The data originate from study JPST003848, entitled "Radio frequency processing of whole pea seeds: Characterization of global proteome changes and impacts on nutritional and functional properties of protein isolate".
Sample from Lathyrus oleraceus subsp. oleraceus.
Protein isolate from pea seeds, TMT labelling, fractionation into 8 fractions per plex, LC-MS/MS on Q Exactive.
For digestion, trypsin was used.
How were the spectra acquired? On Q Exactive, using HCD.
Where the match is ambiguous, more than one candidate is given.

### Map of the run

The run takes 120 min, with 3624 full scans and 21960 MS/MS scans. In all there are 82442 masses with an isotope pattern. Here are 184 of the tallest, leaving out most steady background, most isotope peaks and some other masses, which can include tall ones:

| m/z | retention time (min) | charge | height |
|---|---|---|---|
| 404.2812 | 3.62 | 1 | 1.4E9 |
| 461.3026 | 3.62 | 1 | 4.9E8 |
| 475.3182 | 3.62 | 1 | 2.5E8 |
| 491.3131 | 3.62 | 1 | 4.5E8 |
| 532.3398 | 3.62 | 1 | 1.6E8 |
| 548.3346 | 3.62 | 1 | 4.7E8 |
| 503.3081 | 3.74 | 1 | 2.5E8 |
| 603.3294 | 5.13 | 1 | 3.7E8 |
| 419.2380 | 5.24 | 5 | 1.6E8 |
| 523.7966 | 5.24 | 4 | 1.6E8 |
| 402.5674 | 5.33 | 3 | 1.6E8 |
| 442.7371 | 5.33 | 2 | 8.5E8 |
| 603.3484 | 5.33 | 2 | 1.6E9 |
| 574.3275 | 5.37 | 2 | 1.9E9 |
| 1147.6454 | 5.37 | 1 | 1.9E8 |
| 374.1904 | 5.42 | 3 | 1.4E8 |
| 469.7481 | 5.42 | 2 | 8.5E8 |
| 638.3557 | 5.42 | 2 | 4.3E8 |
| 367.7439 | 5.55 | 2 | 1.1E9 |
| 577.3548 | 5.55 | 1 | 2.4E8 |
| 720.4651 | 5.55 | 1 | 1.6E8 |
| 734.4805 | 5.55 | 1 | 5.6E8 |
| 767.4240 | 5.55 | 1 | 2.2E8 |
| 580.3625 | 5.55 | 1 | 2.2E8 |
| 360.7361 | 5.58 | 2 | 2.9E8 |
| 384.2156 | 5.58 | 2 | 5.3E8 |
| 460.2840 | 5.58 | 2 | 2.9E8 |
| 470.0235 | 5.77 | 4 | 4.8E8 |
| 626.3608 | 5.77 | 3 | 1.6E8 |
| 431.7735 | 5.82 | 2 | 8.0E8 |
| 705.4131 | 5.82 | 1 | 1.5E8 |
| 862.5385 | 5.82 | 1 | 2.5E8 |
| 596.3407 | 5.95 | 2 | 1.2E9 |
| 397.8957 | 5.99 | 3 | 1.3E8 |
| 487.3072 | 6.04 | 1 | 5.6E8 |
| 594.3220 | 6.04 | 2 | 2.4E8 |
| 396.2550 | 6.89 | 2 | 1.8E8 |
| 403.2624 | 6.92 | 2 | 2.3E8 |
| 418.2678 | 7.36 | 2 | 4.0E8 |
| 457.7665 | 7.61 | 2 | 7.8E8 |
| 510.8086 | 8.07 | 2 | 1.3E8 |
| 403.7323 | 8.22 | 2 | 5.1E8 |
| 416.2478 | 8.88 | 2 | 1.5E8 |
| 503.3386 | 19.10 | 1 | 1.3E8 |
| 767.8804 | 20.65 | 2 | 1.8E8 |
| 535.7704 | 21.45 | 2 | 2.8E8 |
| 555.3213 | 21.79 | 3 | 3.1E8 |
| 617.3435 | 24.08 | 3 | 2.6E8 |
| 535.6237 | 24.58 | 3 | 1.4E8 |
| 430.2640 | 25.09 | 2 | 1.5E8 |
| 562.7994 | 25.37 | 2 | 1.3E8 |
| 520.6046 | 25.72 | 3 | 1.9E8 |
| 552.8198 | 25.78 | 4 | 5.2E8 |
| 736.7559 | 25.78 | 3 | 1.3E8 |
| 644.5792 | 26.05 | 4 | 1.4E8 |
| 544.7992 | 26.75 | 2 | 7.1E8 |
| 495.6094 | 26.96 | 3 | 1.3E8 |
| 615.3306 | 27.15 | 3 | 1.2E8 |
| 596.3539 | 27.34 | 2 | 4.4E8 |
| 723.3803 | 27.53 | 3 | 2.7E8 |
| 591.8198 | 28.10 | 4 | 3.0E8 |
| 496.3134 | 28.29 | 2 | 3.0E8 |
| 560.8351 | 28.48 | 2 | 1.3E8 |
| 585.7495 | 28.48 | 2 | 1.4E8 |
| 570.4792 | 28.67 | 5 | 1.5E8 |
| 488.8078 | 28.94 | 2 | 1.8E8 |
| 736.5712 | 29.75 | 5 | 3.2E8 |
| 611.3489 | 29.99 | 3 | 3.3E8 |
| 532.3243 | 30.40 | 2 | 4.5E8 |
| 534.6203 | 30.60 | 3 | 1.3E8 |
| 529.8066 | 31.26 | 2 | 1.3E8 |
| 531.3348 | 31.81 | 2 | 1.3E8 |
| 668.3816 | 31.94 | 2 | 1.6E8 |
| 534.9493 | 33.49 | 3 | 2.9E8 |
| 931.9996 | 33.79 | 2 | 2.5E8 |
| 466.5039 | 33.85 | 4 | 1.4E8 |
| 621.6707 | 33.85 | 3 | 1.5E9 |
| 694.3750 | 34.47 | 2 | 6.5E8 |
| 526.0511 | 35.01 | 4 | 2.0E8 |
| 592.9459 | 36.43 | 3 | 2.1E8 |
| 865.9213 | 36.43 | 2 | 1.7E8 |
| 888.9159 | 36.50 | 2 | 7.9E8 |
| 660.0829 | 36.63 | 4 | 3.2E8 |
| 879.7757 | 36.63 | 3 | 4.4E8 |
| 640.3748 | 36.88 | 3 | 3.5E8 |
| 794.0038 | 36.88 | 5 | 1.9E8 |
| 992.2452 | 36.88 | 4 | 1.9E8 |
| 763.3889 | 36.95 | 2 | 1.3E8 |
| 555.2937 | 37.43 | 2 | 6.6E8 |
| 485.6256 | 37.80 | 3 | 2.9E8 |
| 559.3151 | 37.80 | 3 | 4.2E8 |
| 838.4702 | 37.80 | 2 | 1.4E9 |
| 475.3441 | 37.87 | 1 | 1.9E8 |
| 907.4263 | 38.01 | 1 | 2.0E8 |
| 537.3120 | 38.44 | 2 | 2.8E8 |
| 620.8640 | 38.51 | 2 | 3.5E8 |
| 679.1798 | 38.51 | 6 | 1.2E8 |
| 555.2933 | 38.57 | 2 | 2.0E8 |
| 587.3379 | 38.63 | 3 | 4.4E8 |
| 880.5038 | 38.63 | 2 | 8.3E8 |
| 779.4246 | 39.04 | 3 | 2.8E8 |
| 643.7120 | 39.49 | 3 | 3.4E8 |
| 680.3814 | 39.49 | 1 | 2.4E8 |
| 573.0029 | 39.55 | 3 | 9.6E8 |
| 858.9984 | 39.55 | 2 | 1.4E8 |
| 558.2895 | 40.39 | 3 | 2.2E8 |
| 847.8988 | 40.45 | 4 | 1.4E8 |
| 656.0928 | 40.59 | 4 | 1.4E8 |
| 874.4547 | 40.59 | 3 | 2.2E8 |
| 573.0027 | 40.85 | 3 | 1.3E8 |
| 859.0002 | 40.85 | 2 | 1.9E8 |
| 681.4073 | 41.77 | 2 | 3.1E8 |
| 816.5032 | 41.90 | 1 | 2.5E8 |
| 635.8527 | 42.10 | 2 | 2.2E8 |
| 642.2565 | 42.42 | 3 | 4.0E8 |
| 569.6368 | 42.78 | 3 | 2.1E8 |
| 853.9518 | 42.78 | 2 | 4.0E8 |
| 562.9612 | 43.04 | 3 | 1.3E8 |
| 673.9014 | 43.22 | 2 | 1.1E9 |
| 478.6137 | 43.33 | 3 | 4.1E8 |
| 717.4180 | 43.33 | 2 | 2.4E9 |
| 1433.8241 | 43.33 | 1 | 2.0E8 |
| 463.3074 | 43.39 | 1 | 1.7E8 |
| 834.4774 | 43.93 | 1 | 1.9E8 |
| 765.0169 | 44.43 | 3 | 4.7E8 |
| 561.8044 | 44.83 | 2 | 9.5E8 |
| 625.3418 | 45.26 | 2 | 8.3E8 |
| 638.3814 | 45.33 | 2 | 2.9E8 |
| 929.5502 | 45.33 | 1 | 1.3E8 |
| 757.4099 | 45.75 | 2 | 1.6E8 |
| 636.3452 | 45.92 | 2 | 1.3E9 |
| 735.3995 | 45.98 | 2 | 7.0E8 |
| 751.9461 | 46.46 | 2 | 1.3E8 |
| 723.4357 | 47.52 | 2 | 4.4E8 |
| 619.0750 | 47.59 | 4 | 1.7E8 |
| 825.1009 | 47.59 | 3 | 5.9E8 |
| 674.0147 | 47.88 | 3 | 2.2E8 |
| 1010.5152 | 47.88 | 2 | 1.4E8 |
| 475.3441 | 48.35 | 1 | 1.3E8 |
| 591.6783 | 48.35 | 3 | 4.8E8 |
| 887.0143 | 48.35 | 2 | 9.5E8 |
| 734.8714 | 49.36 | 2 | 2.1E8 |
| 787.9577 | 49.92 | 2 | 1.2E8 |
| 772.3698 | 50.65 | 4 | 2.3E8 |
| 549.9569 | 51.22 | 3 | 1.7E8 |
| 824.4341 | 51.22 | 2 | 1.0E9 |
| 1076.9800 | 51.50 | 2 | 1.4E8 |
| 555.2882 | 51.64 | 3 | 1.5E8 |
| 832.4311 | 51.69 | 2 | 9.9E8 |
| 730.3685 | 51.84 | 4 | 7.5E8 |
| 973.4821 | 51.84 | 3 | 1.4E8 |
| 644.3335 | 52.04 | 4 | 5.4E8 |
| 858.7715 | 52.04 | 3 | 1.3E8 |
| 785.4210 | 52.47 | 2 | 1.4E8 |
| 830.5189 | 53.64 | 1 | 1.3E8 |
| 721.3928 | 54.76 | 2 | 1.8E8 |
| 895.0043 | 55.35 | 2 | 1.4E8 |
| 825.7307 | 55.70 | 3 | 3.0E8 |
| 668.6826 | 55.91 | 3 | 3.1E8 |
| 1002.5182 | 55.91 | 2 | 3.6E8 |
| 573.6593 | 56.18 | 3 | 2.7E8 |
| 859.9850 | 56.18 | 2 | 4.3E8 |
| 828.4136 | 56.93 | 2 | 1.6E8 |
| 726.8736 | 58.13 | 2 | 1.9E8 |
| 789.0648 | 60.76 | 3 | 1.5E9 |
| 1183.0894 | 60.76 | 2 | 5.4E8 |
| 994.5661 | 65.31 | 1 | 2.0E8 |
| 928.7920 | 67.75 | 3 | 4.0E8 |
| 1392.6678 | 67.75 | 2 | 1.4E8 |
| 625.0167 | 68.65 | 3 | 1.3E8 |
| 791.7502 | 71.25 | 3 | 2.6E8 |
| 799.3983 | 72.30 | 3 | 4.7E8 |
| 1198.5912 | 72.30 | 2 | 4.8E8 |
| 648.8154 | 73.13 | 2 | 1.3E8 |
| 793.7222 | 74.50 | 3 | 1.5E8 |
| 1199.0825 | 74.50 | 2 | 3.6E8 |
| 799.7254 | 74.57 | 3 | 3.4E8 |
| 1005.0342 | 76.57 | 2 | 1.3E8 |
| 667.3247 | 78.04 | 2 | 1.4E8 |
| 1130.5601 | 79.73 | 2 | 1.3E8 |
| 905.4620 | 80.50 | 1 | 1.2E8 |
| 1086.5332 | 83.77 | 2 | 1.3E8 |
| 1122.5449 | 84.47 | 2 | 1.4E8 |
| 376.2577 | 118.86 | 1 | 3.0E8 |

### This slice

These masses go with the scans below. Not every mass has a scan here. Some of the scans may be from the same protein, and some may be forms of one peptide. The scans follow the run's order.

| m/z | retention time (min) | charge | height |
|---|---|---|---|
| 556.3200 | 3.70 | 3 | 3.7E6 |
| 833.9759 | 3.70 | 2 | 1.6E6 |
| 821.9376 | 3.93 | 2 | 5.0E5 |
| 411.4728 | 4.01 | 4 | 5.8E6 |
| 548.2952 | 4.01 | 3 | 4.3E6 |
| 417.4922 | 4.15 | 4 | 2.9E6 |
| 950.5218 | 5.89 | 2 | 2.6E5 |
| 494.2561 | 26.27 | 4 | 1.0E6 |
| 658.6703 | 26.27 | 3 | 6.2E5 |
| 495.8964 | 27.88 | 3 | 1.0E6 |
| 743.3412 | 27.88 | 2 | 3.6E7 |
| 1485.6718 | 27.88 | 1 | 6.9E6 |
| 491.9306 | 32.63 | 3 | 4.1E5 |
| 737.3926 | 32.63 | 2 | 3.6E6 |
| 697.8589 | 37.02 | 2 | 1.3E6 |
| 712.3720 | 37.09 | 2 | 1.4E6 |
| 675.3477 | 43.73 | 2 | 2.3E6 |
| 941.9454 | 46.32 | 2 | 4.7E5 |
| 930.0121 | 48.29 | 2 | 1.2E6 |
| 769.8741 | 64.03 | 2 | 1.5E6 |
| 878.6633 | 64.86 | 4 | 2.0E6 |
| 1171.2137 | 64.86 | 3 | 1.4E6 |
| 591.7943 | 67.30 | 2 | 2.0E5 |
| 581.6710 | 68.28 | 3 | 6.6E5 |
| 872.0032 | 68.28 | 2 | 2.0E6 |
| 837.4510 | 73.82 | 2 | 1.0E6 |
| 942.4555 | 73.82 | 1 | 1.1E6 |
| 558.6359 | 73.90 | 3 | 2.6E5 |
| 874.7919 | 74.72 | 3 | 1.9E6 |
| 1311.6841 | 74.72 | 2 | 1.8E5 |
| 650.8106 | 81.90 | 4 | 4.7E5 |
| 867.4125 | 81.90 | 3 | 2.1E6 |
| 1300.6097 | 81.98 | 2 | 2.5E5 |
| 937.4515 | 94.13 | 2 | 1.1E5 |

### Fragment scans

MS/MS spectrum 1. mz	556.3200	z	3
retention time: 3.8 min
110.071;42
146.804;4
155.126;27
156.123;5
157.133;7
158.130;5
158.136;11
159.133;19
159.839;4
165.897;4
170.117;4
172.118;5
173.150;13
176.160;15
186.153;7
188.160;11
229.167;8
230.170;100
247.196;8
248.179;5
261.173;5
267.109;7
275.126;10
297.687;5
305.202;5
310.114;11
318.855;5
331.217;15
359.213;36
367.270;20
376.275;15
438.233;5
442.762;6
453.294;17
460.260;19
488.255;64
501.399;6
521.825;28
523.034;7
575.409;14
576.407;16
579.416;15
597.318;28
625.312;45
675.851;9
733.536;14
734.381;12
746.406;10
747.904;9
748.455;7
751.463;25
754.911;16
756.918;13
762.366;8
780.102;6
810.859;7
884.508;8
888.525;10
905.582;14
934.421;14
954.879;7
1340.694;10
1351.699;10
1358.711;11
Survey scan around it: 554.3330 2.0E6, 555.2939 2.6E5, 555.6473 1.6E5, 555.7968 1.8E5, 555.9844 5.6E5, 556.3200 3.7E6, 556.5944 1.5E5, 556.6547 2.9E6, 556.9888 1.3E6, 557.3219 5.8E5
Suggested sequence: [TMT6plex]-EEHHGDK[TMT6plex]K[TMT6plex] (prob. 98%)
From: Dehydrin DHN2 (DHN2, P28640) (or a close relative)
Fragment annotation: {"230.170": "intact tag", "488.255": "b(2)", "625.312": "b(3)", "110.071": "imm(H)", "359.213": "b(1)", "597.318": "a(3)", "521.825": "y(5)++", "367.270": "y(2)++", "460.260": "a(2)", "453.294": "y(4)++", "376.275": "y(1)", "331.217": "a(1)", "733.536": "y(2)", "934.421": "b(6)", "905.582": "y(4)", "734.381": "a(4)", "310.114": "int HGD", "275.126": "int HH", "762.366": "b(4)", "267.109": "int EH"}

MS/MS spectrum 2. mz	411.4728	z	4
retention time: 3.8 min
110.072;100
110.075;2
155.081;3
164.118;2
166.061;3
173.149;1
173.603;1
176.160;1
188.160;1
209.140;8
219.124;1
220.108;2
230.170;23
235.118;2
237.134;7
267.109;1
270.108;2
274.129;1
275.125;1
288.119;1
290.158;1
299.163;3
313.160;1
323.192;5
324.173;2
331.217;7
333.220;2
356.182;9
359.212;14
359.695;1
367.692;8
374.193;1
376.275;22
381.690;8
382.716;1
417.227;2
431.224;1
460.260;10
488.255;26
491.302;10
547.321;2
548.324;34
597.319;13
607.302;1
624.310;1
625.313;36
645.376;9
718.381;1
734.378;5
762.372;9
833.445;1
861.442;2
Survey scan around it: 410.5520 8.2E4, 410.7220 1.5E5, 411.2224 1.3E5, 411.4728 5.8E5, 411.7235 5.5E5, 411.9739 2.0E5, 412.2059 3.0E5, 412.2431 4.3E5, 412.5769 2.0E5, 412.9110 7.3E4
Suggested sequence: [TMT6plex]-EEHHVHPGDK[TMT6plex] (prob. 99%)
From: a variant or close relative of Dehydrin DHN2 (DHN2, P28640)
Fragment annotation: {"110.072": "imm(H)", "625.313": "b(3)", "548.324": "y(3)", "488.255": "b(2)", "230.170": "intact tag", "376.275": "y(1)", "359.212": "b(1)", "597.319": "a(3)", "491.302": "y(2)", "460.260": "a(2)", "762.372": "b(4)", "645.376": "y(4)", "209.140": "int HV-CO", "381.690": "b(4)++", "237.134": "int HV", "331.217": "a(1)", "323.192": "y(4)++", "734.378": "a(4)", "155.081": "int PG", "861.442": "b(5)", "235.118": "int HP", "270.108": "int PGD", "607.302": "b(3)-H2O", "382.716": "y(5)-H2O++", "275.125": "int HH", "313.160": "b(3)++", "833.445": "a(5)", "374.193": "int HHV", "431.224": "b(5)++", "267.109": "int EH"}

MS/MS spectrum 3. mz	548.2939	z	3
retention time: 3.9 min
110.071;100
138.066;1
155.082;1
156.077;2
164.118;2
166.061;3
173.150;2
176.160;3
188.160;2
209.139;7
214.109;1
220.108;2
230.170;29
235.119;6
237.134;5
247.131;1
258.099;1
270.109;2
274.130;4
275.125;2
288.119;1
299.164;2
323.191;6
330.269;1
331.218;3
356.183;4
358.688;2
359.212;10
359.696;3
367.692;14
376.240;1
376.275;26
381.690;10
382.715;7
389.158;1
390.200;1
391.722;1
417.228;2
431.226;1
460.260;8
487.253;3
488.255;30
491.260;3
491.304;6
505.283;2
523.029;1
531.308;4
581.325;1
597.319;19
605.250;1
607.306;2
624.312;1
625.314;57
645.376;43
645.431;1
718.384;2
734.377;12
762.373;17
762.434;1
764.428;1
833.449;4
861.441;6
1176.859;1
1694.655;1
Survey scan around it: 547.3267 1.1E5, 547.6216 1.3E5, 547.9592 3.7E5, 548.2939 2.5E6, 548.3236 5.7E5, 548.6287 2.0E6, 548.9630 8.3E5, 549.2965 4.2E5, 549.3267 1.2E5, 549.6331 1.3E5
The same neutral mass as scan 2, in a different charge state and at about the same time. Recurring here: that scan's b(4), b(4)++, b(5), b(5)++, y(1), y(2), y(4) and y(4)++.
Suggested sequence: [TMT6plex]-EEHHVHPGDK[TMT6plex] (prob. 99%)
From: a variant or close relative of Dehydrin DHN2 (DHN2, P28640)
Fragment annotation: {"110.071": "imm(H)", "625.314": "b(3)", "645.376": "y(4)", "488.255": "b(2)", "230.170": "intact tag", "376.275": "y(1)", "597.319": "a(3)", "762.373": "b(4)", "734.377": "a(4)", "381.690": "b(4)++", "359.212": "b(1)", "460.260": "a(2)", "382.715": "y(5)-H2O++", "209.139": "int HV-CO", "491.304": "y(2)", "235.119": "int HP", "861.441": "b(5)", "323.191": "y(4)++", "237.134": "int HV", "833.449": "a(5)", "331.218": "a(1)", "270.109": "int PGD", "275.125": "int HH", "607.306": "b(3)-H2O", "764.428": "y(5)-H2O", "247.131": "int HH-CO", "431.226": "b(5)++", "155.082": "int PG", "391.722": "y(5)++"}

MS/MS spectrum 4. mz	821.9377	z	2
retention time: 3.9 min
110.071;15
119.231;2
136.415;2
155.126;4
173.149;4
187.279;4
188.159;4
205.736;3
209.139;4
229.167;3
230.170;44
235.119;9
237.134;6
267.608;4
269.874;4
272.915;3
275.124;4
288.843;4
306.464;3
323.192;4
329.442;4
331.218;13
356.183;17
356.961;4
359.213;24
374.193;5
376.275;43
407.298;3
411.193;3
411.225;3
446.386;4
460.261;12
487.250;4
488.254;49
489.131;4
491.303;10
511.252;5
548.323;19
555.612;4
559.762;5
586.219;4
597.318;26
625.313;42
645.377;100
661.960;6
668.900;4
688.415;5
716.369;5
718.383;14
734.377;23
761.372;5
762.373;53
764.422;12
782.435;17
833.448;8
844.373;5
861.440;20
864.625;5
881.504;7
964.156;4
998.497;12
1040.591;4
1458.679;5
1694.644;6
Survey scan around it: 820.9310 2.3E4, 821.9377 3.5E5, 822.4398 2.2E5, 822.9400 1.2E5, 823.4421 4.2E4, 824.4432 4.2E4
Same neutral mass as scan 3, at another charge and at about the same time. The peaks in common include scan 3's b(1), b(2), b(3), b(4), b(5), y(1), y(2) and y(4).
Suggested sequence: [TMT6plex]-EEHHVHPGDK[TMT6plex] (prob. 99%)
From: a variant or close relative of Dehydrin DHN2 (DHN2, P28640)
Fragment annotation: {"645.377": "y(4)", "762.373": "b(4)", "488.254": "b(2)", "230.170": "intact tag", "376.275": "y(1)", "625.313": "b(3)", "597.318": "a(3)", "359.213": "b(1)", "734.377": "a(4)", "861.440": "b(5)", "548.323": "y(3)", "782.435": "y(5)", "110.071": "imm(H)", "331.218": "a(1)", "764.422": "y(5)-H2O", "460.261": "a(2)", "998.497": "b(6)", "491.303": "y(2)", "235.119": "int HP", "833.448": "a(5)", "881.504": "y(6)", "237.134": "int HV", "511.252": "int HHVH", "374.193": "int HHV", "275.124": "int HH", "209.139": "int HV-CO"}

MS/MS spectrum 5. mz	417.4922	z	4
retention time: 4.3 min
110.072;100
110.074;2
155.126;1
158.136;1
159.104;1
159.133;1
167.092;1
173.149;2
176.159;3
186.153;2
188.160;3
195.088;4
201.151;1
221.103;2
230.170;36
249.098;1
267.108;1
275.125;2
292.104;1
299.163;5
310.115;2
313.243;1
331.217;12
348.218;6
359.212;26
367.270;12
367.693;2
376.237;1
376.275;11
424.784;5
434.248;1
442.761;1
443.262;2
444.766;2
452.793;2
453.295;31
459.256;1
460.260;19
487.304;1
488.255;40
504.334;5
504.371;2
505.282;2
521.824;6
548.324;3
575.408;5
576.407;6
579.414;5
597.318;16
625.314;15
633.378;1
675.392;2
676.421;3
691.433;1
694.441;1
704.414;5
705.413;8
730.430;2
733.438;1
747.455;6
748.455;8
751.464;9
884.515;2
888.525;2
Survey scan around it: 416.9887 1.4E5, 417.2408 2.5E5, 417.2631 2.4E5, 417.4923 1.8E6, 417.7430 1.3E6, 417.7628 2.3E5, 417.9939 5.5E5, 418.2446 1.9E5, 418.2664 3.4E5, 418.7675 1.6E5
Same neutral mass as scan 1, at another charge. Shared peaks include that scan's b(1), b(2), b(3), y(1), y(2)++, y(4)++ and y(5)++.
Suggested sequence: [TMT6plex]-EEHHGDK[TMT6plex]K[TMT6plex] (prob. 99%)
From: Dehydrin DHN2 (DHN2, P28640) (or a close relative)
Fragment annotation: {"110.072": "imm(H)", "488.255": "b(2)", "230.170": "intact tag", "453.295": "y(4)++", "359.212": "b(1)", "460.260": "a(2)", "597.318": "a(3)", "625.314": "b(3)", "367.270": "y(2)++", "331.217": "a(1)", "376.275": "y(1)", "348.218": "y(5)+++", "521.824": "y(5)++", "424.784": "y(3)++", "195.088": "int HG", "310.115": "int HGD", "275.125": "int HH", "267.108": "int EH", "167.092": "int HG-CO", "249.098": "int EH-H2O"}

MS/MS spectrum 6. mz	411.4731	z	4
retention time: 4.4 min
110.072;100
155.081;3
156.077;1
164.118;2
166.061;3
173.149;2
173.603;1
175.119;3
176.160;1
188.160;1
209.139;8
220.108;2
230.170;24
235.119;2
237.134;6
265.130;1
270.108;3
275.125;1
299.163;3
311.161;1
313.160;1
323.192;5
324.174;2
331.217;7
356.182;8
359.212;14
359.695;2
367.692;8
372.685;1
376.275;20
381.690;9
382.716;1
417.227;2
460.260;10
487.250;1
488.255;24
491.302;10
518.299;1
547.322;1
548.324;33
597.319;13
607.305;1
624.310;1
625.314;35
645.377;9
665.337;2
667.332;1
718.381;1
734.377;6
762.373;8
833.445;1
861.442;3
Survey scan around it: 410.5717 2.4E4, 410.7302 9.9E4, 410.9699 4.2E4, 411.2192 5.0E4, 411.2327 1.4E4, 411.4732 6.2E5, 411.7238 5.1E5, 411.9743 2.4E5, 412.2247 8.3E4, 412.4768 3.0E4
The same precursor as scan 2. Shared peaks include that scan's b(4), b(4)++, b(5), y(1), y(2), y(3), y(4) and y(4)++.
Suggested sequence: [TMT6plex]-EEHHVHPGDK[TMT6plex] (prob. 99%)
From: a variant or close relative of Dehydrin DHN2 (DHN2, P28640)
Fragment annotation: {"110.072": "imm(H)", "625.314": "b(3)", "548.324": "y(3)", "230.170": "intact tag", "488.255": "b(2)", "376.275": "y(1)", "359.212": "b(1)", "597.319": "a(3)", "460.260": "a(2)", "491.302": "y(2)", "645.377": "y(4)", "381.690": "b(4)++", "762.373": "b(4)", "209.139": "int HV-CO", "331.217": "a(1)", "237.134": "int HV", "734.377": "a(4)", "323.192": "y(4)++", "155.081": "int PG", "861.442": "b(5)", "270.108": "int PGD", "235.119": "int HP", "607.305": "b(3)-H2O", "313.160": "b(3)++", "382.716": "y(5)-H2O++", "275.125": "int HH", "833.445": "a(5)", "372.685": "b(4)-H2O++"}

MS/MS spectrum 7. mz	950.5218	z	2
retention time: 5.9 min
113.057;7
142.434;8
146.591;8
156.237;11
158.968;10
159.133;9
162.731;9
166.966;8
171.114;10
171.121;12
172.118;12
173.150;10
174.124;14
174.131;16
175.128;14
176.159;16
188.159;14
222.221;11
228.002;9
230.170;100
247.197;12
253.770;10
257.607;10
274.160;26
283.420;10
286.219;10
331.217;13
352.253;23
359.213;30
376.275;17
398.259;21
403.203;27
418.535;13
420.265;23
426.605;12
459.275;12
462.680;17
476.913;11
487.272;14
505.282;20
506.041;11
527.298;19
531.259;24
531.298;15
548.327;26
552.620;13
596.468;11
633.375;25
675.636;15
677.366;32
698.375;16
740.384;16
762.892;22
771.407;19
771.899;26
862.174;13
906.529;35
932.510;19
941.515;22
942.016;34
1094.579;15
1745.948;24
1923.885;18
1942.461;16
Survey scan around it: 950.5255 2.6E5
Suggested sequence: no reliable match

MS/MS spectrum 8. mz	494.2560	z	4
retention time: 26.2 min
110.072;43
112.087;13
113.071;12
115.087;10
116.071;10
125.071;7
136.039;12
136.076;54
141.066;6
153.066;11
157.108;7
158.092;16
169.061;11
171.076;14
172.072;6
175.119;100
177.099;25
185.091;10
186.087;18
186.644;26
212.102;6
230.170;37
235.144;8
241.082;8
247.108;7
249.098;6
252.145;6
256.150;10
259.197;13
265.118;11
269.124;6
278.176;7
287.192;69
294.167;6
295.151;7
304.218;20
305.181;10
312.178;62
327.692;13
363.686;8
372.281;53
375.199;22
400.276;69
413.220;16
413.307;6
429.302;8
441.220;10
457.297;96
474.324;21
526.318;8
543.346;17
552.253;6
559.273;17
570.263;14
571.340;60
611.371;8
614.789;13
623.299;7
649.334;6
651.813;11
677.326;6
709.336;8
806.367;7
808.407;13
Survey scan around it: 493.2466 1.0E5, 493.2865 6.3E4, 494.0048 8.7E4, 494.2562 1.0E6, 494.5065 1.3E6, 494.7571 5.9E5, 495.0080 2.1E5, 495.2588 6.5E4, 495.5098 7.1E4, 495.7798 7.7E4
Suggested sequence: [TMT6plex]-GIGNTGQEYVREEHR (prob. 99%)
From: Dehydrin DHN2 (DHN2, P28640) (or a close relative)
Fragment annotation: {"175.119": "y(1)", "457.297": "b(3)", "400.276": "b(2)", "287.192": "b(1)", "312.178": "y(2)", "571.340": "b(4)", "136.076": "imm(Y)", "372.281": "a(2)", "110.072": "imm(H)", "230.170": "intact tag", "186.087": "int GQ", "543.346": "a(4)", "559.273": "y(8)++", "158.092": "y(1)-NH3", "413.220": "y(6)++", "570.263": "y(4)", "808.407": "y(6)-NH3", "259.197": "a(1)", "614.789": "y(9)-NH3++", "112.087": "imm(R-NH3)", "651.813": "y(10)++", "441.220": "y(3)", "709.336": "y(5)-NH3", "429.302": "a(3)", "363.686": "y(5)++", "623.299": "y(9)++", "157.108": "y(1)-H2O", "295.151": "y(2)-NH3", "294.167": "y(2)-H2O", "552.253": "y(4)-H2O", "172.072": "int GN"}

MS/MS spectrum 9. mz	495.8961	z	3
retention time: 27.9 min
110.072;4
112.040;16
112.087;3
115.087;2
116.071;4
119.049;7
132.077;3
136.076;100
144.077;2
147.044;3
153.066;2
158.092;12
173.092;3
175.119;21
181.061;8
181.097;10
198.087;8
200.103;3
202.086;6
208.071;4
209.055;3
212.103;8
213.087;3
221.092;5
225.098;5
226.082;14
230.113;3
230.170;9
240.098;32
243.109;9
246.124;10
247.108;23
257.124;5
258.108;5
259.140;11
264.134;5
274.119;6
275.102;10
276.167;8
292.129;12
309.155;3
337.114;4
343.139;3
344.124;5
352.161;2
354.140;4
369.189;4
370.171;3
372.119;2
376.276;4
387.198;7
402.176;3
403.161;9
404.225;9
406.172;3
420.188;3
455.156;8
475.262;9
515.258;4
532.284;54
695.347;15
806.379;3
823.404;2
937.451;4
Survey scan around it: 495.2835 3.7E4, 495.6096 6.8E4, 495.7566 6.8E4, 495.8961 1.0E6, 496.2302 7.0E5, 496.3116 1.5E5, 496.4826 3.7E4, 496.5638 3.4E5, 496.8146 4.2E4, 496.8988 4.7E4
Suggested sequence: [Acetyl]-SQYQNQYGAQTR (prob. 99%)
From: Dehydrin DHN2 (DHN2, P28640)
Fragment annotation: {"136.076": "imm(Y)", "532.284": "y(5)", "240.098": "b(2)-H2O", "175.119": "y(1)", "695.347": "y(6)", "292.129": "int QY", "158.092": "y(1)-NH3", "259.140": "y(2)-NH3", "403.161": "b(3)-H2O", "475.262": "y(4)", "404.225": "y(3)", "243.109": "int QN", "276.167": "y(2)", "387.198": "y(3)-NH3", "258.108": "b(2)", "221.092": "int YG", "257.124": "int GAQ", "264.134": "int QY-CO", "937.451": "y(8)", "515.258": "y(5)-NH3", "112.087": "imm(R-NH3)", "420.188": "int QYQ", "806.379": "y(7)-NH3", "230.113": "a(2)", "200.103": "int AQ", "406.172": "int YQN", "823.404": "y(7)"}

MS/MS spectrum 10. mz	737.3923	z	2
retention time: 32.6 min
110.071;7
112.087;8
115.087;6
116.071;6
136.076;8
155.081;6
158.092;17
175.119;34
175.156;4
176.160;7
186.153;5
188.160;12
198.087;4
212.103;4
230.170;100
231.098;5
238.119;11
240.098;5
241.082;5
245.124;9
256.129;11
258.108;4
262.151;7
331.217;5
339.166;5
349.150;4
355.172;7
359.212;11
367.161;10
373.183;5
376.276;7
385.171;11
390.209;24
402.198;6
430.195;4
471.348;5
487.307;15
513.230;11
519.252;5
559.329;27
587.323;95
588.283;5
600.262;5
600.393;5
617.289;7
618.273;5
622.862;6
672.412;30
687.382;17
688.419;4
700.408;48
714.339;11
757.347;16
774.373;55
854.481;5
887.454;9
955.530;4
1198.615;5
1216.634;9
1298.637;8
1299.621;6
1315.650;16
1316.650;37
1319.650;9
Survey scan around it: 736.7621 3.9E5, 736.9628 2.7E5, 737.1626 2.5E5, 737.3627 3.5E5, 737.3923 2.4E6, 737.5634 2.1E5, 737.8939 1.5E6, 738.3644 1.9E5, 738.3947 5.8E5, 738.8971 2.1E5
Suggested sequence: [TMT6plex]-EK[Succinyl]IPGTEQSR (prob. 90%)
From: Dehydrin DHN2 (DHN2, P28640) (or a close relative)
Fragment annotation: {"230.170": "intact tag", "587.323": "b(2)", "774.373": "y(7)", "700.408": "b(3)", "175.119": "y(1)", "672.412": "a(3)", "559.329": "a(2)", "390.209": "y(3)", "158.092": "y(1)-NH3", "757.347": "y(7)-NH3", "238.119": "int PGT-H2O", "385.171": "int PGTE", "256.129": "int PGT", "359.212": "b(1)", "513.230": "int PGTEQ", "245.124": "y(2)-NH3", "887.454": "y(8)", "112.087": "imm(R-NH3)", "262.151": "y(2)", "155.081": "int PG", "231.098": "int TE", "600.262": "int PGTEQS", "373.183": "y(3)-NH3", "339.166": "y(6)++", "331.217": "a(1)", "240.098": "int EQ-H2O", "854.481": "b(5)", "519.252": "y(4)", "955.530": "b(6)", "258.108": "int EQ"}

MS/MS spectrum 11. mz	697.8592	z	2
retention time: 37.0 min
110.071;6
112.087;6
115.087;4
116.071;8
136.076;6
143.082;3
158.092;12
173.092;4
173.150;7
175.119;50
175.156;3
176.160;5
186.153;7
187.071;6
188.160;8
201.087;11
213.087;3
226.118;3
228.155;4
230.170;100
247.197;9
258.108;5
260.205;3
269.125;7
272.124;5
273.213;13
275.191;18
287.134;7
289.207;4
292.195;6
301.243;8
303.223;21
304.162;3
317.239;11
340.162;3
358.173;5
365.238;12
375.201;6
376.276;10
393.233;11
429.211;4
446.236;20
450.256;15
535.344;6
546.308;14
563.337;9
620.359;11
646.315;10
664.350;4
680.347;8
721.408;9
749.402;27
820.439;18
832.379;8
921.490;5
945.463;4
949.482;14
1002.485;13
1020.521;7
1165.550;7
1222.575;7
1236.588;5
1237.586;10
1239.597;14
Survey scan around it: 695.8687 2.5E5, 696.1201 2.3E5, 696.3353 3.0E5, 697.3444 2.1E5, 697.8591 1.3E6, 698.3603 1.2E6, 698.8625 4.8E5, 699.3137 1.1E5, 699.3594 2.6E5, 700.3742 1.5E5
Suggested sequence: [TMT6plex]-YGLGEAEAAER (prob. 99%)
From: 3-isopropylmalate dehydrogenase (KIW84_058357, A0A9D5AM99)
Fragment annotation: {"230.170": "intact tag", "175.119": "y(1)", "749.402": "b(5)", "446.236": "y(4)", "820.439": "b(6)", "450.256": "b(2)", "949.482": "b(7)", "1002.485": "y(10)", "365.238": "a(1)", "158.092": "y(1)-NH3", "201.087": "int EA", "393.233": "b(1)", "620.359": "b(4)", "646.315": "y(6)", "721.408": "a(5)", "563.337": "b(3)", "832.379": "y(8)", "287.134": "y(2)-NH3", "1020.521": "b(8)", "136.076": "imm(Y)", "187.071": "int GE", "375.201": "y(3)", "112.087": "imm(R-NH3)", "535.344": "a(3)", "258.108": "int GEA", "358.173": "y(3)-NH3", "272.124": "int AEA", "921.490": "a(7)", "945.463": "y(9)", "115.087": "int AA-CO", "173.092": "int EA-CO", "429.211": "y(4)-NH3", "143.082": "int AA", "304.162": "y(2)"}

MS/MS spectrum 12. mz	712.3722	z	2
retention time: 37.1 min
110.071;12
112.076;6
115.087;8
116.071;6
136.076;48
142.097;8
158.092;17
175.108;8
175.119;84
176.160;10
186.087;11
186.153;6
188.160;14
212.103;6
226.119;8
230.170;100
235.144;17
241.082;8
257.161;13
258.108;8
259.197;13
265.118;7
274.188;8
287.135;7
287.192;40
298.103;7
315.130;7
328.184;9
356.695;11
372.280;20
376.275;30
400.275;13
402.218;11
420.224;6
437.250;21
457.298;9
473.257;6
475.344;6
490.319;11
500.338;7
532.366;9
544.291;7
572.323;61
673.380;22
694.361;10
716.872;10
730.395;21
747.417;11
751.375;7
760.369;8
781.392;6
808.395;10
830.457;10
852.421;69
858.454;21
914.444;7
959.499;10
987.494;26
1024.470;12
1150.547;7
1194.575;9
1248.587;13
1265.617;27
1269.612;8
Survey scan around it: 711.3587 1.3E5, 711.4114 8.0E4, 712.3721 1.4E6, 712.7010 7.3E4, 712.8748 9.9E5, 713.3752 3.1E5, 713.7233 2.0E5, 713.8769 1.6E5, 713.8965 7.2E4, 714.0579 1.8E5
Relative to scan 8, the neutral mass is about 550.27 Da lighter. Shared peaks include that scan's b(1), b(2), b(3) and y(1).
Suggested sequence: [TMT6plex]-GIGN[Deamidated]TGQEYVR (prob. 99%)
From: Dehydrin DHN2 (DHN2, P28640) (or a close relative)
Fragment annotation: {"230.170": "intact tag", "175.119": "y(1)", "852.421": "y(7)", "572.323": "b(4)", "136.076": "imm(Y)", "287.192": "b(1)", "987.494": "b(8)", "437.250": "y(3)", "730.395": "b(6)", "858.454": "b(7)", "372.280": "a(2)", "158.092": "y(1)-NH3", "257.161": "y(2)-NH3", "400.275": "b(2)", "259.197": "a(1)", "1024.470": "y(9)", "186.087": "int GQ", "830.457": "a(7)", "959.499": "a(8)", "457.298": "b(3)", "258.108": "int QE", "274.188": "y(2)", "1150.547": "b(9)", "287.135": "int TGQ", "751.375": "y(6)", "315.130": "int GQE", "420.224": "y(3)-NH3"}

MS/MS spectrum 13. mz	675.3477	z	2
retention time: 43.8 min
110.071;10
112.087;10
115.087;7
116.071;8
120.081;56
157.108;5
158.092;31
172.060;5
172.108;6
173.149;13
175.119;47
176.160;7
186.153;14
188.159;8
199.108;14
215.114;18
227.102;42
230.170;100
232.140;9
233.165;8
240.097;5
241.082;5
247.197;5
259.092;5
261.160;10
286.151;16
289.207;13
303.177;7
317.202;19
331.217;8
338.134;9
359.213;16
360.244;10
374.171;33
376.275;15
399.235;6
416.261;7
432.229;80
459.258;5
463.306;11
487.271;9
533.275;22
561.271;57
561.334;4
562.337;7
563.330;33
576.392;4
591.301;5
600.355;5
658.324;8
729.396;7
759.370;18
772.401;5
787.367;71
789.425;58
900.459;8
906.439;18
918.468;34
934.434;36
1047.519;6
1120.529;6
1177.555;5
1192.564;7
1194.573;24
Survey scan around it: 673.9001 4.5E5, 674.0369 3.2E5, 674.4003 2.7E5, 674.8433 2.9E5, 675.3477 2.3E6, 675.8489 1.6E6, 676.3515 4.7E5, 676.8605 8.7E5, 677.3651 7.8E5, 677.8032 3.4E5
Suggested sequence: [TMT6plex]-SDEPEFLAGR (prob. 99%)
From: phenylalanine--tRNA ligase (KIW84_041513, A0A9D4X9V9)
Fragment annotation: {"230.170": "intact tag", "432.229": "b(2)", "787.367": "b(5)", "789.425": "y(7)", "561.271": "b(3)", "120.081": "imm(F)", "175.119": "y(1)", "227.102": "int EP", "934.434": "b(6)", "918.468": "y(8)", "374.171": "int PEF", "563.330": "y(5)", "158.092": "y(1)-NH3", "533.275": "a(3)", "317.202": "b(1)", "215.114": "y(2)-NH3", "759.370": "a(5)", "906.439": "a(6)", "286.151": "y(3)-NH3", "199.108": "int EP-CO", "289.207": "a(1)", "261.160": "int FL", "112.087": "imm(R-NH3)", "232.140": "y(2)", "233.165": "int FL-CO", "900.459": "y(8)-H2O", "658.324": "b(4)", "303.177": "y(3)", "416.261": "y(4)", "1047.519": "b(7)", "399.235": "y(4)-NH3", "157.108": "y(1)-H2O", "772.401": "y(7)-NH3"}

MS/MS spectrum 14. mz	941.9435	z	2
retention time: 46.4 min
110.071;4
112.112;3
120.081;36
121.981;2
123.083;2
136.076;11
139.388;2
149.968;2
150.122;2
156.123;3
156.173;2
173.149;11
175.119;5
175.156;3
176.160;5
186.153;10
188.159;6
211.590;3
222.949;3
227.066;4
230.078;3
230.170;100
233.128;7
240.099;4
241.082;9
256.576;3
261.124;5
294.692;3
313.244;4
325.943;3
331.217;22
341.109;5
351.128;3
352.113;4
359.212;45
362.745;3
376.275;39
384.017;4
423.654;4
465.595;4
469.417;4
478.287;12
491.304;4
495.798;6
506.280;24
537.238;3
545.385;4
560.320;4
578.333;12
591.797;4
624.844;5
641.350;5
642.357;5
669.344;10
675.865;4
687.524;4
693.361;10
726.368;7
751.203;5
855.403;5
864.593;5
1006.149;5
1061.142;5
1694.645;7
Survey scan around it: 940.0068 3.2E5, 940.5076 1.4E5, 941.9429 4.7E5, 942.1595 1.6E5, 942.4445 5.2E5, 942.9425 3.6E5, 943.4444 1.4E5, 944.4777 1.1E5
Suggested sequence: [TMT6plex]-EFYGEGYDDSDK[TMT6plex] (prob. 99%)
From: UDP-glucuronate decarboxylase (KIW84_074518, A0A9D4VSL6)
Fragment annotation: {"230.170": "intact tag", "359.212": "b(1)", "376.275": "y(1)", "120.081": "imm(F)", "506.280": "b(2)", "331.217": "a(1)", "578.333": "y(3)", "478.287": "a(2)", "136.076": "imm(Y)", "669.344": "b(3)", "693.361": "y(4)", "726.368": "b(4)", "855.403": "b(5)", "641.350": "a(3)", "560.320": "y(3)-H2O", "491.304": "y(2)"}

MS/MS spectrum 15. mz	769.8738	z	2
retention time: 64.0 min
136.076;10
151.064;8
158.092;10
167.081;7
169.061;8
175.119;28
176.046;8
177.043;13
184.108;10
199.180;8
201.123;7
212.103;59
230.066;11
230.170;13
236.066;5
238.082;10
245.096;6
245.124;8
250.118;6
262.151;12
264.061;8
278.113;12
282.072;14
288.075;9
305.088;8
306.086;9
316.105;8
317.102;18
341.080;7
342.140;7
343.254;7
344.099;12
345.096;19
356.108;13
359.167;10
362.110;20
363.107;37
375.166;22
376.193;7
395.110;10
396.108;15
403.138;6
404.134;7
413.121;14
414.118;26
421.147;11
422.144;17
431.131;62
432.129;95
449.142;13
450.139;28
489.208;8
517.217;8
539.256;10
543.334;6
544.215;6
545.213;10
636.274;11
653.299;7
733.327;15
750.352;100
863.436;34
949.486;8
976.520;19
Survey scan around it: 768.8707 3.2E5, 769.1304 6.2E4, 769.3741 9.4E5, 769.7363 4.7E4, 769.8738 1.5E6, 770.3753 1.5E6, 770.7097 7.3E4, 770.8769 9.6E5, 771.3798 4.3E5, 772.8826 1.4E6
Suggested sequence: not identified

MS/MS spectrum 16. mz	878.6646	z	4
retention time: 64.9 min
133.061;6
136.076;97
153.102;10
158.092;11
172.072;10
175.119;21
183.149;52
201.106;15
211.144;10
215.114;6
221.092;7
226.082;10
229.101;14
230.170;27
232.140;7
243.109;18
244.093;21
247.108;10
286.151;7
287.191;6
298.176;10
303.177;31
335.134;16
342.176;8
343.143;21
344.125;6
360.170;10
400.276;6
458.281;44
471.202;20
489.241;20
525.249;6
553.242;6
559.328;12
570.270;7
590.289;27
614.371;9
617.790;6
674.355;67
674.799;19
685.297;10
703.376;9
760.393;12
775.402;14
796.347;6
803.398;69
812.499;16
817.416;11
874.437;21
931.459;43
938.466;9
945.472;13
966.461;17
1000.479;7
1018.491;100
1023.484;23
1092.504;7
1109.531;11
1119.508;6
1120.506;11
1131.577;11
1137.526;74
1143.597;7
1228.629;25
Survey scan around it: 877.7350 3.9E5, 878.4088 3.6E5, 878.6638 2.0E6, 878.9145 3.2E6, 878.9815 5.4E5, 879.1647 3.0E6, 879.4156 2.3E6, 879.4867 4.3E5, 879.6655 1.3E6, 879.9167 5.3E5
Suggested sequence: [TMT6plex]-K[Succinyl]TDEYGNPMNQVDQYGNPISGGGGLTGEAGR (prob. 90%)
From: Dehydrin DHN2 (DHN2, P28640)
Fragment annotation: {"1018.491": "y(12)", "136.076": "imm(Y)", "1137.526": "b(7)", "803.398": "b(4)", "674.355": "b(3)", "183.149": "int PI-CO", "458.281": "b(1)", "931.459": "y(11)", "303.177": "y(3)", "590.289": "y(6)", "230.170": "intact tag", "1228.629": "y(14)", "1023.484": "b(6)", "343.143": "int NPM", "244.093": "int DQ", "175.119": "y(1)", "874.437": "y(10)", "471.202": "int PMNQ", "489.241": "y(5)", "674.799": "b(9)-NH3++", "243.109": "int NQ", "966.461": "b(5)", "335.134": "int YGN", "201.106": "int PM-CO", "775.402": "a(4)", "229.101": "int PM", "559.328": "b(2)", "760.393": "y(8)", "817.416": "y(9)", "1131.577": "y(13)", "1109.531": "a(7)", "1120.506": "b(7)-NH3", "158.092": "y(1)-NH3", "298.176": "int PIS", "172.072": "int GN", "685.297": "int PMNQVD", "211.144": "int PI", "938.466": "a(5)", "703.376": "y(7)", "342.176": "int NQV", "232.140": "y(2)", "570.270": "int PMNQV", "221.092": "int YG", "286.151": "y(3)-NH3", "1000.479": "y(12)-H2O", "1119.508": "b(7)-H2O", "215.114": "y(2)-NH3", "617.790": "b(8)++"}

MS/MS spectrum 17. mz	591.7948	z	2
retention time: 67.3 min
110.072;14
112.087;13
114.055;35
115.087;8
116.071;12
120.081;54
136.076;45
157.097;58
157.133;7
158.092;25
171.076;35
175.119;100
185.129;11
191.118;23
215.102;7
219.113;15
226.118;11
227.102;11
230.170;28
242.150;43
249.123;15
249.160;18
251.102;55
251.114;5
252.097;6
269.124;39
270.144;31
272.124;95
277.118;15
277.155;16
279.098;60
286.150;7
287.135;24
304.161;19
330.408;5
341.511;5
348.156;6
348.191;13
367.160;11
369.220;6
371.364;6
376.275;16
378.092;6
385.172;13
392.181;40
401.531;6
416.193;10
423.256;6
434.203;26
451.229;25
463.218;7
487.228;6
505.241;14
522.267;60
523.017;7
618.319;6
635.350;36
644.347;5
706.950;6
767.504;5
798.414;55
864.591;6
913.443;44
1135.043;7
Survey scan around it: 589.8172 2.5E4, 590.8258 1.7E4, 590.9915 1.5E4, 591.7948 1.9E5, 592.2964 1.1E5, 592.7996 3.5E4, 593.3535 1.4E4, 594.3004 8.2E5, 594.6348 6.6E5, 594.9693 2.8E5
Suggested sequence: [Acetyl]-AGVDYLAFER (prob. 99%)
From: Acyl-coenzyme A oxidase (KIW84_025163, A0A9D5BAB3)
Fragment annotation: {"175.119": "y(1)", "272.124": "int GVD", "522.267": "y(4)", "279.098": "int DY", "157.097": "int GV", "798.414": "y(6)", "251.102": "int DY-CO", "120.081": "imm(F)", "136.076": "imm(Y)", "913.443": "y(7)", "242.150": "a(3)", "392.181": "int DYL", "635.350": "y(5)", "114.055": "b(1)", "171.076": "b(2)", "270.144": "b(3)", "434.203": "y(3)-NH3", "158.092": "y(1)-NH3", "451.229": "y(3)", "287.135": "y(2)-NH3", "191.118": "int AF-CO", "304.161": "y(2)", "249.160": "int YL-CO", "277.155": "int YL", "277.118": "int FE", "249.123": "int FE-CO", "219.113": "int AF", "505.241": "y(4)-NH3", "348.191": "int YLA", "112.087": "imm(R-NH3)", "385.172": "b(4)", "367.160": "b(4)-H2O", "185.129": "int LA", "215.102": "int VD", "286.150": "y(2)-H2O", "463.218": "int DYLA", "157.133": "int LA-CO", "618.319": "y(5)-NH3", "348.156": "int AFE"}

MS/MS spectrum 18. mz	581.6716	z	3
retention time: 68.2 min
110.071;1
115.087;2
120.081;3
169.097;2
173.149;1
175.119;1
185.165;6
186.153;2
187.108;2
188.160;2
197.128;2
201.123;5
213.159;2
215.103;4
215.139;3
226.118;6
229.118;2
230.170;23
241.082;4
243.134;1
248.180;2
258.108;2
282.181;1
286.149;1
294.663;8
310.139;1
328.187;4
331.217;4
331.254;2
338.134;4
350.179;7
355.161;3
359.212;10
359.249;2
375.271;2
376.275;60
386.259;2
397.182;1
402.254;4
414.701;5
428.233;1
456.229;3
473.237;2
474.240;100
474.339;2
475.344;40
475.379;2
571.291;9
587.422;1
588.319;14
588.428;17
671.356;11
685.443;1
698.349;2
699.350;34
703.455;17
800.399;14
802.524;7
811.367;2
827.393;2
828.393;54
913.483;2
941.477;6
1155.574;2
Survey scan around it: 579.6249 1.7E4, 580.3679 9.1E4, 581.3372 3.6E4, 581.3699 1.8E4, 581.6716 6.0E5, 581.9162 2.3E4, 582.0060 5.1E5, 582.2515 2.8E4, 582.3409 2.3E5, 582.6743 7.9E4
Suggested sequence: [TMT6plex]-EDPQEIVDLVK[TMT6plex] (prob. 99%)
From: glutathione transferase (KIW84_061882, A0A9D4W5S9)
Fragment annotation: {"474.240": "b(2)", "376.275": "y(1)", "828.393": "b(5)", "475.344": "y(2)", "699.350": "b(4)", "230.170": "intact tag", "703.455": "y(4)", "588.428": "y(3)", "800.399": "a(5)", "671.356": "a(4)", "359.212": "b(1)", "571.291": "b(3)", "802.524": "y(5)", "185.165": "int IV-CO", "226.118": "int PQ", "941.477": "b(6)", "201.123": "int DL-CO", "331.217": "a(1)", "328.187": "int IVD", "215.103": "int VD", "456.229": "b(2)-H2O", "215.139": "int EI-CO", "355.161": "int PQE", "913.483": "a(6)", "1155.574": "b(8)", "213.159": "int IV", "258.108": "int QE", "359.249": "y(1)-NH3", "229.118": "int DL", "811.367": "b(5)-NH3", "187.108": "int VD-CO", "243.134": "int EI", "685.443": "y(4)-H2O"}

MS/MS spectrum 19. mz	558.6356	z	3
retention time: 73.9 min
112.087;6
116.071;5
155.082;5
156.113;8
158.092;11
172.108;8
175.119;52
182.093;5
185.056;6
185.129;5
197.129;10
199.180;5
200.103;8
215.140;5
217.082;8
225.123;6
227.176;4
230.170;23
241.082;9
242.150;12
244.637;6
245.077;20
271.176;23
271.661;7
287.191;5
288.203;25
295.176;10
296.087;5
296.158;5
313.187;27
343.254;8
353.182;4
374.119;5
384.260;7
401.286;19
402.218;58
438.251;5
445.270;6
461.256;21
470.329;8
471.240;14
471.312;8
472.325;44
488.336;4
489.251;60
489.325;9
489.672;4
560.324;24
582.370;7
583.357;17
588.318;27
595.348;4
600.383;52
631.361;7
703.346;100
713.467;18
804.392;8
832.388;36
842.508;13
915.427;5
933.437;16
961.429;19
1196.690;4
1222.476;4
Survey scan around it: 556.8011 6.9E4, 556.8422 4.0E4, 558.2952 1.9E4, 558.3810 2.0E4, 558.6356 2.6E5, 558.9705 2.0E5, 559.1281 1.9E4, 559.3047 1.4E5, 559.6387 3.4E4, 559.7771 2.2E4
Suggested sequence: [TMT6plex]-GDSVDEEIQALLR (prob. 99%)
From: cytokinin dehydrogenase (KIW84_050497, A0A9D5ACI4)
Fragment annotation: {"703.346": "b(5)", "489.251": "b(3)", "402.218": "b(2)", "600.383": "y(5)", "175.119": "y(1)", "472.325": "y(4)", "832.388": "b(6)", "313.187": "int IQA", "588.318": "b(4)", "288.203": "y(2)", "560.324": "a(4)", "271.176": "y(2)-NH3", "230.170": "intact tag", "461.256": "a(3)", "245.077": "int DE", "401.286": "y(3)", "961.429": "b(7)", "713.467": "y(6)", "583.357": "y(5)-NH3", "933.437": "a(7)", "471.240": "b(3)-H2O", "842.508": "y(7)", "242.150": "int IQ", "158.092": "y(1)-NH3", "217.082": "int DE-CO", "172.108": "int QA-CO", "804.392": "a(6)", "200.103": "int QA", "384.260": "y(3)-NH3", "112.087": "imm(R-NH3)", "287.191": "b(1)", "199.180": "int LL-CO", "185.129": "int AL", "374.119": "int DEE", "227.176": "int LL"}

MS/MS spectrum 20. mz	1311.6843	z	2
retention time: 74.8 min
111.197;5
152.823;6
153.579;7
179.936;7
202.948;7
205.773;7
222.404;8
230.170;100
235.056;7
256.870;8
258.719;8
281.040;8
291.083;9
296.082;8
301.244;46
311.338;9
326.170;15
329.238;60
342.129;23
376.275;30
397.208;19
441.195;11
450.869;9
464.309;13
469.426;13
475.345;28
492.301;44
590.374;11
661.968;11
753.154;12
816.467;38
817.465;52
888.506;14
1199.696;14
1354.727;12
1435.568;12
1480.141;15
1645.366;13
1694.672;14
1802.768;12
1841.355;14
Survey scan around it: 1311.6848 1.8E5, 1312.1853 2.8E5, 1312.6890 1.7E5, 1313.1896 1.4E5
Suggested sequence: [TMT6plex]-VYPLDAVYDTPEDVPEDVK[TMT6plex] (prob. 90%)
From: Enoyl-[acyl-carrier-protein] reductase [NADH], chloroplastic (KIW84_034698, A0A9D4Y040)
Fragment annotation: {"230.170": "intact tag", "329.238": "b(1)", "817.465": "b(5)", "301.244": "a(1)", "492.301": "b(2)", "816.467": "y(5)", "376.275": "y(1)", "475.345": "y(2)", "342.129": "int PED", "397.208": "int PLDA", "326.170": "int PLD", "888.506": "b(6)", "464.309": "a(2)", "590.374": "y(3)", "441.195": "int PEDV"}

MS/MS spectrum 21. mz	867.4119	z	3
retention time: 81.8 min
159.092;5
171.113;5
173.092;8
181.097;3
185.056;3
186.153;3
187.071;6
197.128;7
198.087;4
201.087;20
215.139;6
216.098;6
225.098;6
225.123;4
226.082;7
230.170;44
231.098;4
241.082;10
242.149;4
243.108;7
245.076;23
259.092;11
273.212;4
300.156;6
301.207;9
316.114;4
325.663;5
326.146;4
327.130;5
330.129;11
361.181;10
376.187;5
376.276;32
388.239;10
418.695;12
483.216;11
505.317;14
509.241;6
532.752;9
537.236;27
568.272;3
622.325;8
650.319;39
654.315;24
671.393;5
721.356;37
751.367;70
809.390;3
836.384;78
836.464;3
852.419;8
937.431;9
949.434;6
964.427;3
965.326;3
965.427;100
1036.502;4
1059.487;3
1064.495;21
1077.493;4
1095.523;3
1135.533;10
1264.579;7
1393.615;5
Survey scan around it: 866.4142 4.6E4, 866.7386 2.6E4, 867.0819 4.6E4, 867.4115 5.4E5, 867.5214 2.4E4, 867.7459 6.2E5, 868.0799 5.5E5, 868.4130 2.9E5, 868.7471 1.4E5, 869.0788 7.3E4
Suggested sequence: [+229.1629]-ASC[+45.9877]LADEVAEEIQNTPC[+45.9877]EK[+229.1629] (prob. 90%)
From: Uncharacterized GPI-anchored protein At5g19230-like domain-containing protein (KIW84_030485, A0A9D4XPV0)
Fragment annotation: {"965.427": "b(7)", "836.384": "b(6)", "751.367": "y(4)", "230.170": "intact tag", "650.319": "b(4)", "721.356": "b(5)", "376.276": "y(1)", "537.236": "b(3)", "654.315": "y(3)", "245.076": "int DE", "1064.495": "b(8)", "201.087": "int AE", "505.317": "y(2)", "259.092": "int EE", "330.129": "int AEE", "388.239": "b(2)", "1135.533": "b(9)", "241.082": "int EE-H2O", "301.207": "b(1)", "937.431": "a(7)", "173.092": "int AE-CO", "852.419": "y(5)", "622.325": "a(4)", "1264.579": "b(10)", "243.108": "int QN", "216.098": "int NT", "949.434": "y(6)-NH3", "187.071": "int AD", "509.241": "a(3)", "300.156": "int LAD", "376.187": "y(4)++", "1393.615": "b(11)", "171.113": "int VA", "1077.493": "y(7)-NH3", "273.212": "a(1)", "231.098": "int EE-CO", "316.114": "int ADE", "242.149": "int IQ", "1036.502": "a(8)", "198.087": "int NT-H2O", "809.390": "y(12)-H2O++"}

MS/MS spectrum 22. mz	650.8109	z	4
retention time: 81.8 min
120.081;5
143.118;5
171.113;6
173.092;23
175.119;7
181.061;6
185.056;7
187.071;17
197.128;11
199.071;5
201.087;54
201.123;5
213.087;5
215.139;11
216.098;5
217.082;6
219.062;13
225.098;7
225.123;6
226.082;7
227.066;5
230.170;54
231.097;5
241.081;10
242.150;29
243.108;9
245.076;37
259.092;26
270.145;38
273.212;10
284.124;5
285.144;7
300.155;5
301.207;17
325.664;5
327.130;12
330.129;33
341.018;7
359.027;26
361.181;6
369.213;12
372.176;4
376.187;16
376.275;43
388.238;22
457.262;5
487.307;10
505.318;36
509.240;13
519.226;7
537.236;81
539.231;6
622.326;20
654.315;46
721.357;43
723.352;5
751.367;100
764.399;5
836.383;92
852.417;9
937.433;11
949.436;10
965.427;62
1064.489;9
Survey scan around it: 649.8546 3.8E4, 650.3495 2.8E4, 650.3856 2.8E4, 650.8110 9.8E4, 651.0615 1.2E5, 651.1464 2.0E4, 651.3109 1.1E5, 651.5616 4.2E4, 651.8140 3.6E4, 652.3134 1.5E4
Same neutral mass as scan 21, in a different charge state and at about the same time. The peaks in common include scan 21's b(7), b(8), y(1), y(2), y(3), y(4), y(4)++ and y(5).
Suggested sequence: [+229.1629]-ASC[+45.9877]LADEVAEEIQNTPC[+45.9877]EK[+229.1629] (prob. 90%)
From: Uncharacterized GPI-anchored protein At5g19230-like domain-containing protein (KIW84_030485, A0A9D4XPV0)
Fragment annotation: {"751.367": "y(4)", "836.383": "b(6)", "537.236": "b(3)", "965.427": "b(7)", "201.087": "int AE", "230.170": "intact tag", "654.315": "y(3)", "376.275": "y(1)", "721.357": "b(5)", "245.076": "int DE", "505.318": "y(2)", "330.129": "int AEE", "242.150": "int IQ", "259.092": "int EE", "173.092": "int AE-CO", "388.238": "b(2)", "301.207": "b(1)", "187.071": "int AD", "376.187": "y(4)++", "509.240": "a(3)", "937.433": "a(7)", "487.307": "y(2)-H2O", "273.212": "a(1)", "949.436": "y(6)-NH3", "241.081": "int EE-H2O", "243.108": "int QN", "1064.489": "b(8)", "852.417": "y(5)", "519.226": "b(3)-H2O", "171.113": "int VA", "217.082": "int DE-CO", "231.097": "int EE-CO", "143.118": "int VA-CO", "227.066": "int DE-H2O", "300.155": "int LAD", "216.098": "int NT", "372.176": "int EEI"}

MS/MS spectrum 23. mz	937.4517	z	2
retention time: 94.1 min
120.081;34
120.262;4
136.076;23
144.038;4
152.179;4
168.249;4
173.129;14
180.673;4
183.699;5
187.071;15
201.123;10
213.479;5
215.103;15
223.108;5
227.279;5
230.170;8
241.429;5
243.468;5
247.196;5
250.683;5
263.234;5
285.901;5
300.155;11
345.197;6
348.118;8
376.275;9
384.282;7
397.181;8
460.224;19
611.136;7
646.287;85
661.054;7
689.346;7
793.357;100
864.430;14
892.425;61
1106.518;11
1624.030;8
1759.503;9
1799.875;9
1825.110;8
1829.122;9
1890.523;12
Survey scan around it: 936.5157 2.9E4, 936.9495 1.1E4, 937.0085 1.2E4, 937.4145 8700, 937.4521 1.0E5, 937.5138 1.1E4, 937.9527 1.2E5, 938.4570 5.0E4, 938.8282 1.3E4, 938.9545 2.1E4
Suggested sequence: [TMT6plex]-DDADFVVDALDYSIS (prob. 75%)
From: alanine--glyoxylate transaminase (KIW84_071404, A0A9D4VJC9), if the peptide is right
Fragment annotation: {"793.357": "b(5)", "646.287": "b(4)", "892.425": "b(6)", "120.081": "imm(F)", "136.076": "imm(Y)", "460.224": "b(2)", "187.071": "int DA", "215.103": "int VD", "864.430": "a(6)", "1106.518": "b(8)", "300.155": "int DAL", "201.123": "y(2)-H2O", "230.170": "intact tag", "345.197": "b(1)"}

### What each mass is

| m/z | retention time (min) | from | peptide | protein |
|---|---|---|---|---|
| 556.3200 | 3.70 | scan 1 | [TMT6plex]-EEHHGDK[TMT6plex]K[TMT6plex] | DHN2 (or a close relative) |
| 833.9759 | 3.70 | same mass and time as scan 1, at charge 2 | [TMT6plex]-EEHHGDK[TMT6plex]K[TMT6plex] | DHN2 (or a close relative) |
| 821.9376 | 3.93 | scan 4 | [TMT6plex]-EEHHVHPGDK[TMT6plex] | a variant or close relative of DHN2 |
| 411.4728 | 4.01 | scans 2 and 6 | [TMT6plex]-EEHHVHPGDK[TMT6plex] | a variant or close relative of DHN2 |
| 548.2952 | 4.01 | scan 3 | [TMT6plex]-EEHHVHPGDK[TMT6plex] | a variant or close relative of DHN2 |
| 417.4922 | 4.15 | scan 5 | [TMT6plex]-EEHHGDK[TMT6plex]K[TMT6plex] | DHN2 (or a close relative) |
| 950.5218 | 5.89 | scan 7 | unknown | - |
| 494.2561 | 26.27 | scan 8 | [TMT6plex]-GIGNTGQEYVREEHR | DHN2 (or a close relative) |
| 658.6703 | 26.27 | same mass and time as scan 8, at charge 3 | [TMT6plex]-GIGNTGQEYVREEHR | DHN2 (or a close relative) |
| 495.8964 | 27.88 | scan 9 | [Acetyl]-SQYQNQYGAQTR | DHN2 |
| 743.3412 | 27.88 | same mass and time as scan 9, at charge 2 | [Acetyl]-SQYQNQYGAQTR | DHN2 |
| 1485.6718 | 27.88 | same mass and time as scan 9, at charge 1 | [Acetyl]-SQYQNQYGAQTR | DHN2 |
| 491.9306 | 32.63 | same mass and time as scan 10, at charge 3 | [TMT6plex]-EK[Succinyl]IPGTEQSR | DHN2 (or a close relative) |
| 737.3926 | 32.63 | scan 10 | [TMT6plex]-EK[Succinyl]IPGTEQSR | DHN2 (or a close relative) |
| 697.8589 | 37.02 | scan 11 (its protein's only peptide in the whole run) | [TMT6plex]-YGLGEAEAAER | 3-isopropylmalate dehydrogenase (A0A9D5AM99) (rests on one peptide) |
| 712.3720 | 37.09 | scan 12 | [TMT6plex]-GIGN[Deamidated]TGQEYVR | DHN2 (or a close relative) |
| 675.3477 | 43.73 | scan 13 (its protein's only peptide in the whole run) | [TMT6plex]-SDEPEFLAGR | phenylalanine--tRNA ligase (A0A9D4X9V9) (rests on one peptide) |
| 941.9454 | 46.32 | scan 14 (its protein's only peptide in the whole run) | [TMT6plex]-EFYGEGYDDSDK[TMT6plex] | UDP-glucuronate decarboxylase (A0A9D4VSL6) (rests on one peptide) |
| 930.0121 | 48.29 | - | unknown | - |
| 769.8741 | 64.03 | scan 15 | unknown | - |
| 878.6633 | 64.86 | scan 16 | [TMT6plex]-K[Succinyl]TDEYGNPMNQVDQYGNPISGGGGLTGEAGR | DHN2 |
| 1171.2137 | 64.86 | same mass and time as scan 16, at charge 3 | [TMT6plex]-K[Succinyl]TDEYGNPMNQVDQYGNPISGGGGLTGEAGR | DHN2 |
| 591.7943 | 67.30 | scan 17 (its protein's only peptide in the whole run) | [Acetyl]-AGVDYLAFER | Acyl-coenzyme A oxidase (A0A9D5BAB3) (rests on one peptide) |
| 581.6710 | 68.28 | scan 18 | [TMT6plex]-EDPQEIVDLVK[TMT6plex] | glutathione transferase (A0A9D4W5S9) |
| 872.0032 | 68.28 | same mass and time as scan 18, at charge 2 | [TMT6plex]-EDPQEIVDLVK[TMT6plex] | glutathione transferase (A0A9D4W5S9) |
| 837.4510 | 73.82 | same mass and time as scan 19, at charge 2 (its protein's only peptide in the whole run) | [TMT6plex]-GDSVDEEIQALLR | cytokinin dehydrogenase (A0A9D5ACI4) (rests on one peptide) |
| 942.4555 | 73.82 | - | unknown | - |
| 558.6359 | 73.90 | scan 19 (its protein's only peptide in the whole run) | [TMT6plex]-GDSVDEEIQALLR | cytokinin dehydrogenase (A0A9D5ACI4) (rests on one peptide) |
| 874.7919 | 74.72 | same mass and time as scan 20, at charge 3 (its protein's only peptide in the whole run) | [TMT6plex]-VYPLDAVYDTPEDVPEDVK[TMT6plex] | Enoyl-[acyl-carrier-protein] reductase [NADH], chloroplastic (A0A9D4Y040) (rests on one peptide) |
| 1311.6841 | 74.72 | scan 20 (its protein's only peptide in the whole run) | [TMT6plex]-VYPLDAVYDTPEDVPEDVK[TMT6plex] | Enoyl-[acyl-carrier-protein] reductase [NADH], chloroplastic (A0A9D4Y040) (rests on one peptide) |
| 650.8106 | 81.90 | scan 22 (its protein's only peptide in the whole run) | [+229.1629]-ASC[+45.9877]LADEVAEEIQNTPC[+45.9877]EK[+229.1629] | Uncharacterized GPI-anchored protein At5g19230-like domain-containing protein (A0A9D4XPV0) (rests on one peptide) |
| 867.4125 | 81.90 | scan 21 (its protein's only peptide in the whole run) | [+229.1629]-ASC[+45.9877]LADEVAEEIQNTPC[+45.9877]EK[+229.1629] | Uncharacterized GPI-anchored protein At5g19230-like domain-containing protein (A0A9D4XPV0) (rests on one peptide) |
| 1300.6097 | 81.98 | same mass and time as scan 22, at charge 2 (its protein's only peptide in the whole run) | [+229.1629]-ASC[+45.9877]LADEVAEEIQNTPC[+45.9877]EK[+229.1629] | Uncharacterized GPI-anchored protein At5g19230-like domain-containing protein (A0A9D4XPV0) (rests on one peptide) |
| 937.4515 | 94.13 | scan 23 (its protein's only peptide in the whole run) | [TMT6plex]-DDADFVVDALDYSIS (uncertain) | alanine--glyoxylate transaminase (A0A9D4VJC9), if the peptide is right (rests on one peptide) |

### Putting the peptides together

- Scans 1, 2, 3, 4, 5, 6, 8, 9, 10, 12 and 16: 7 peptides of Dehydrin DHN2 (DHN2, P28640) or of its close relatives.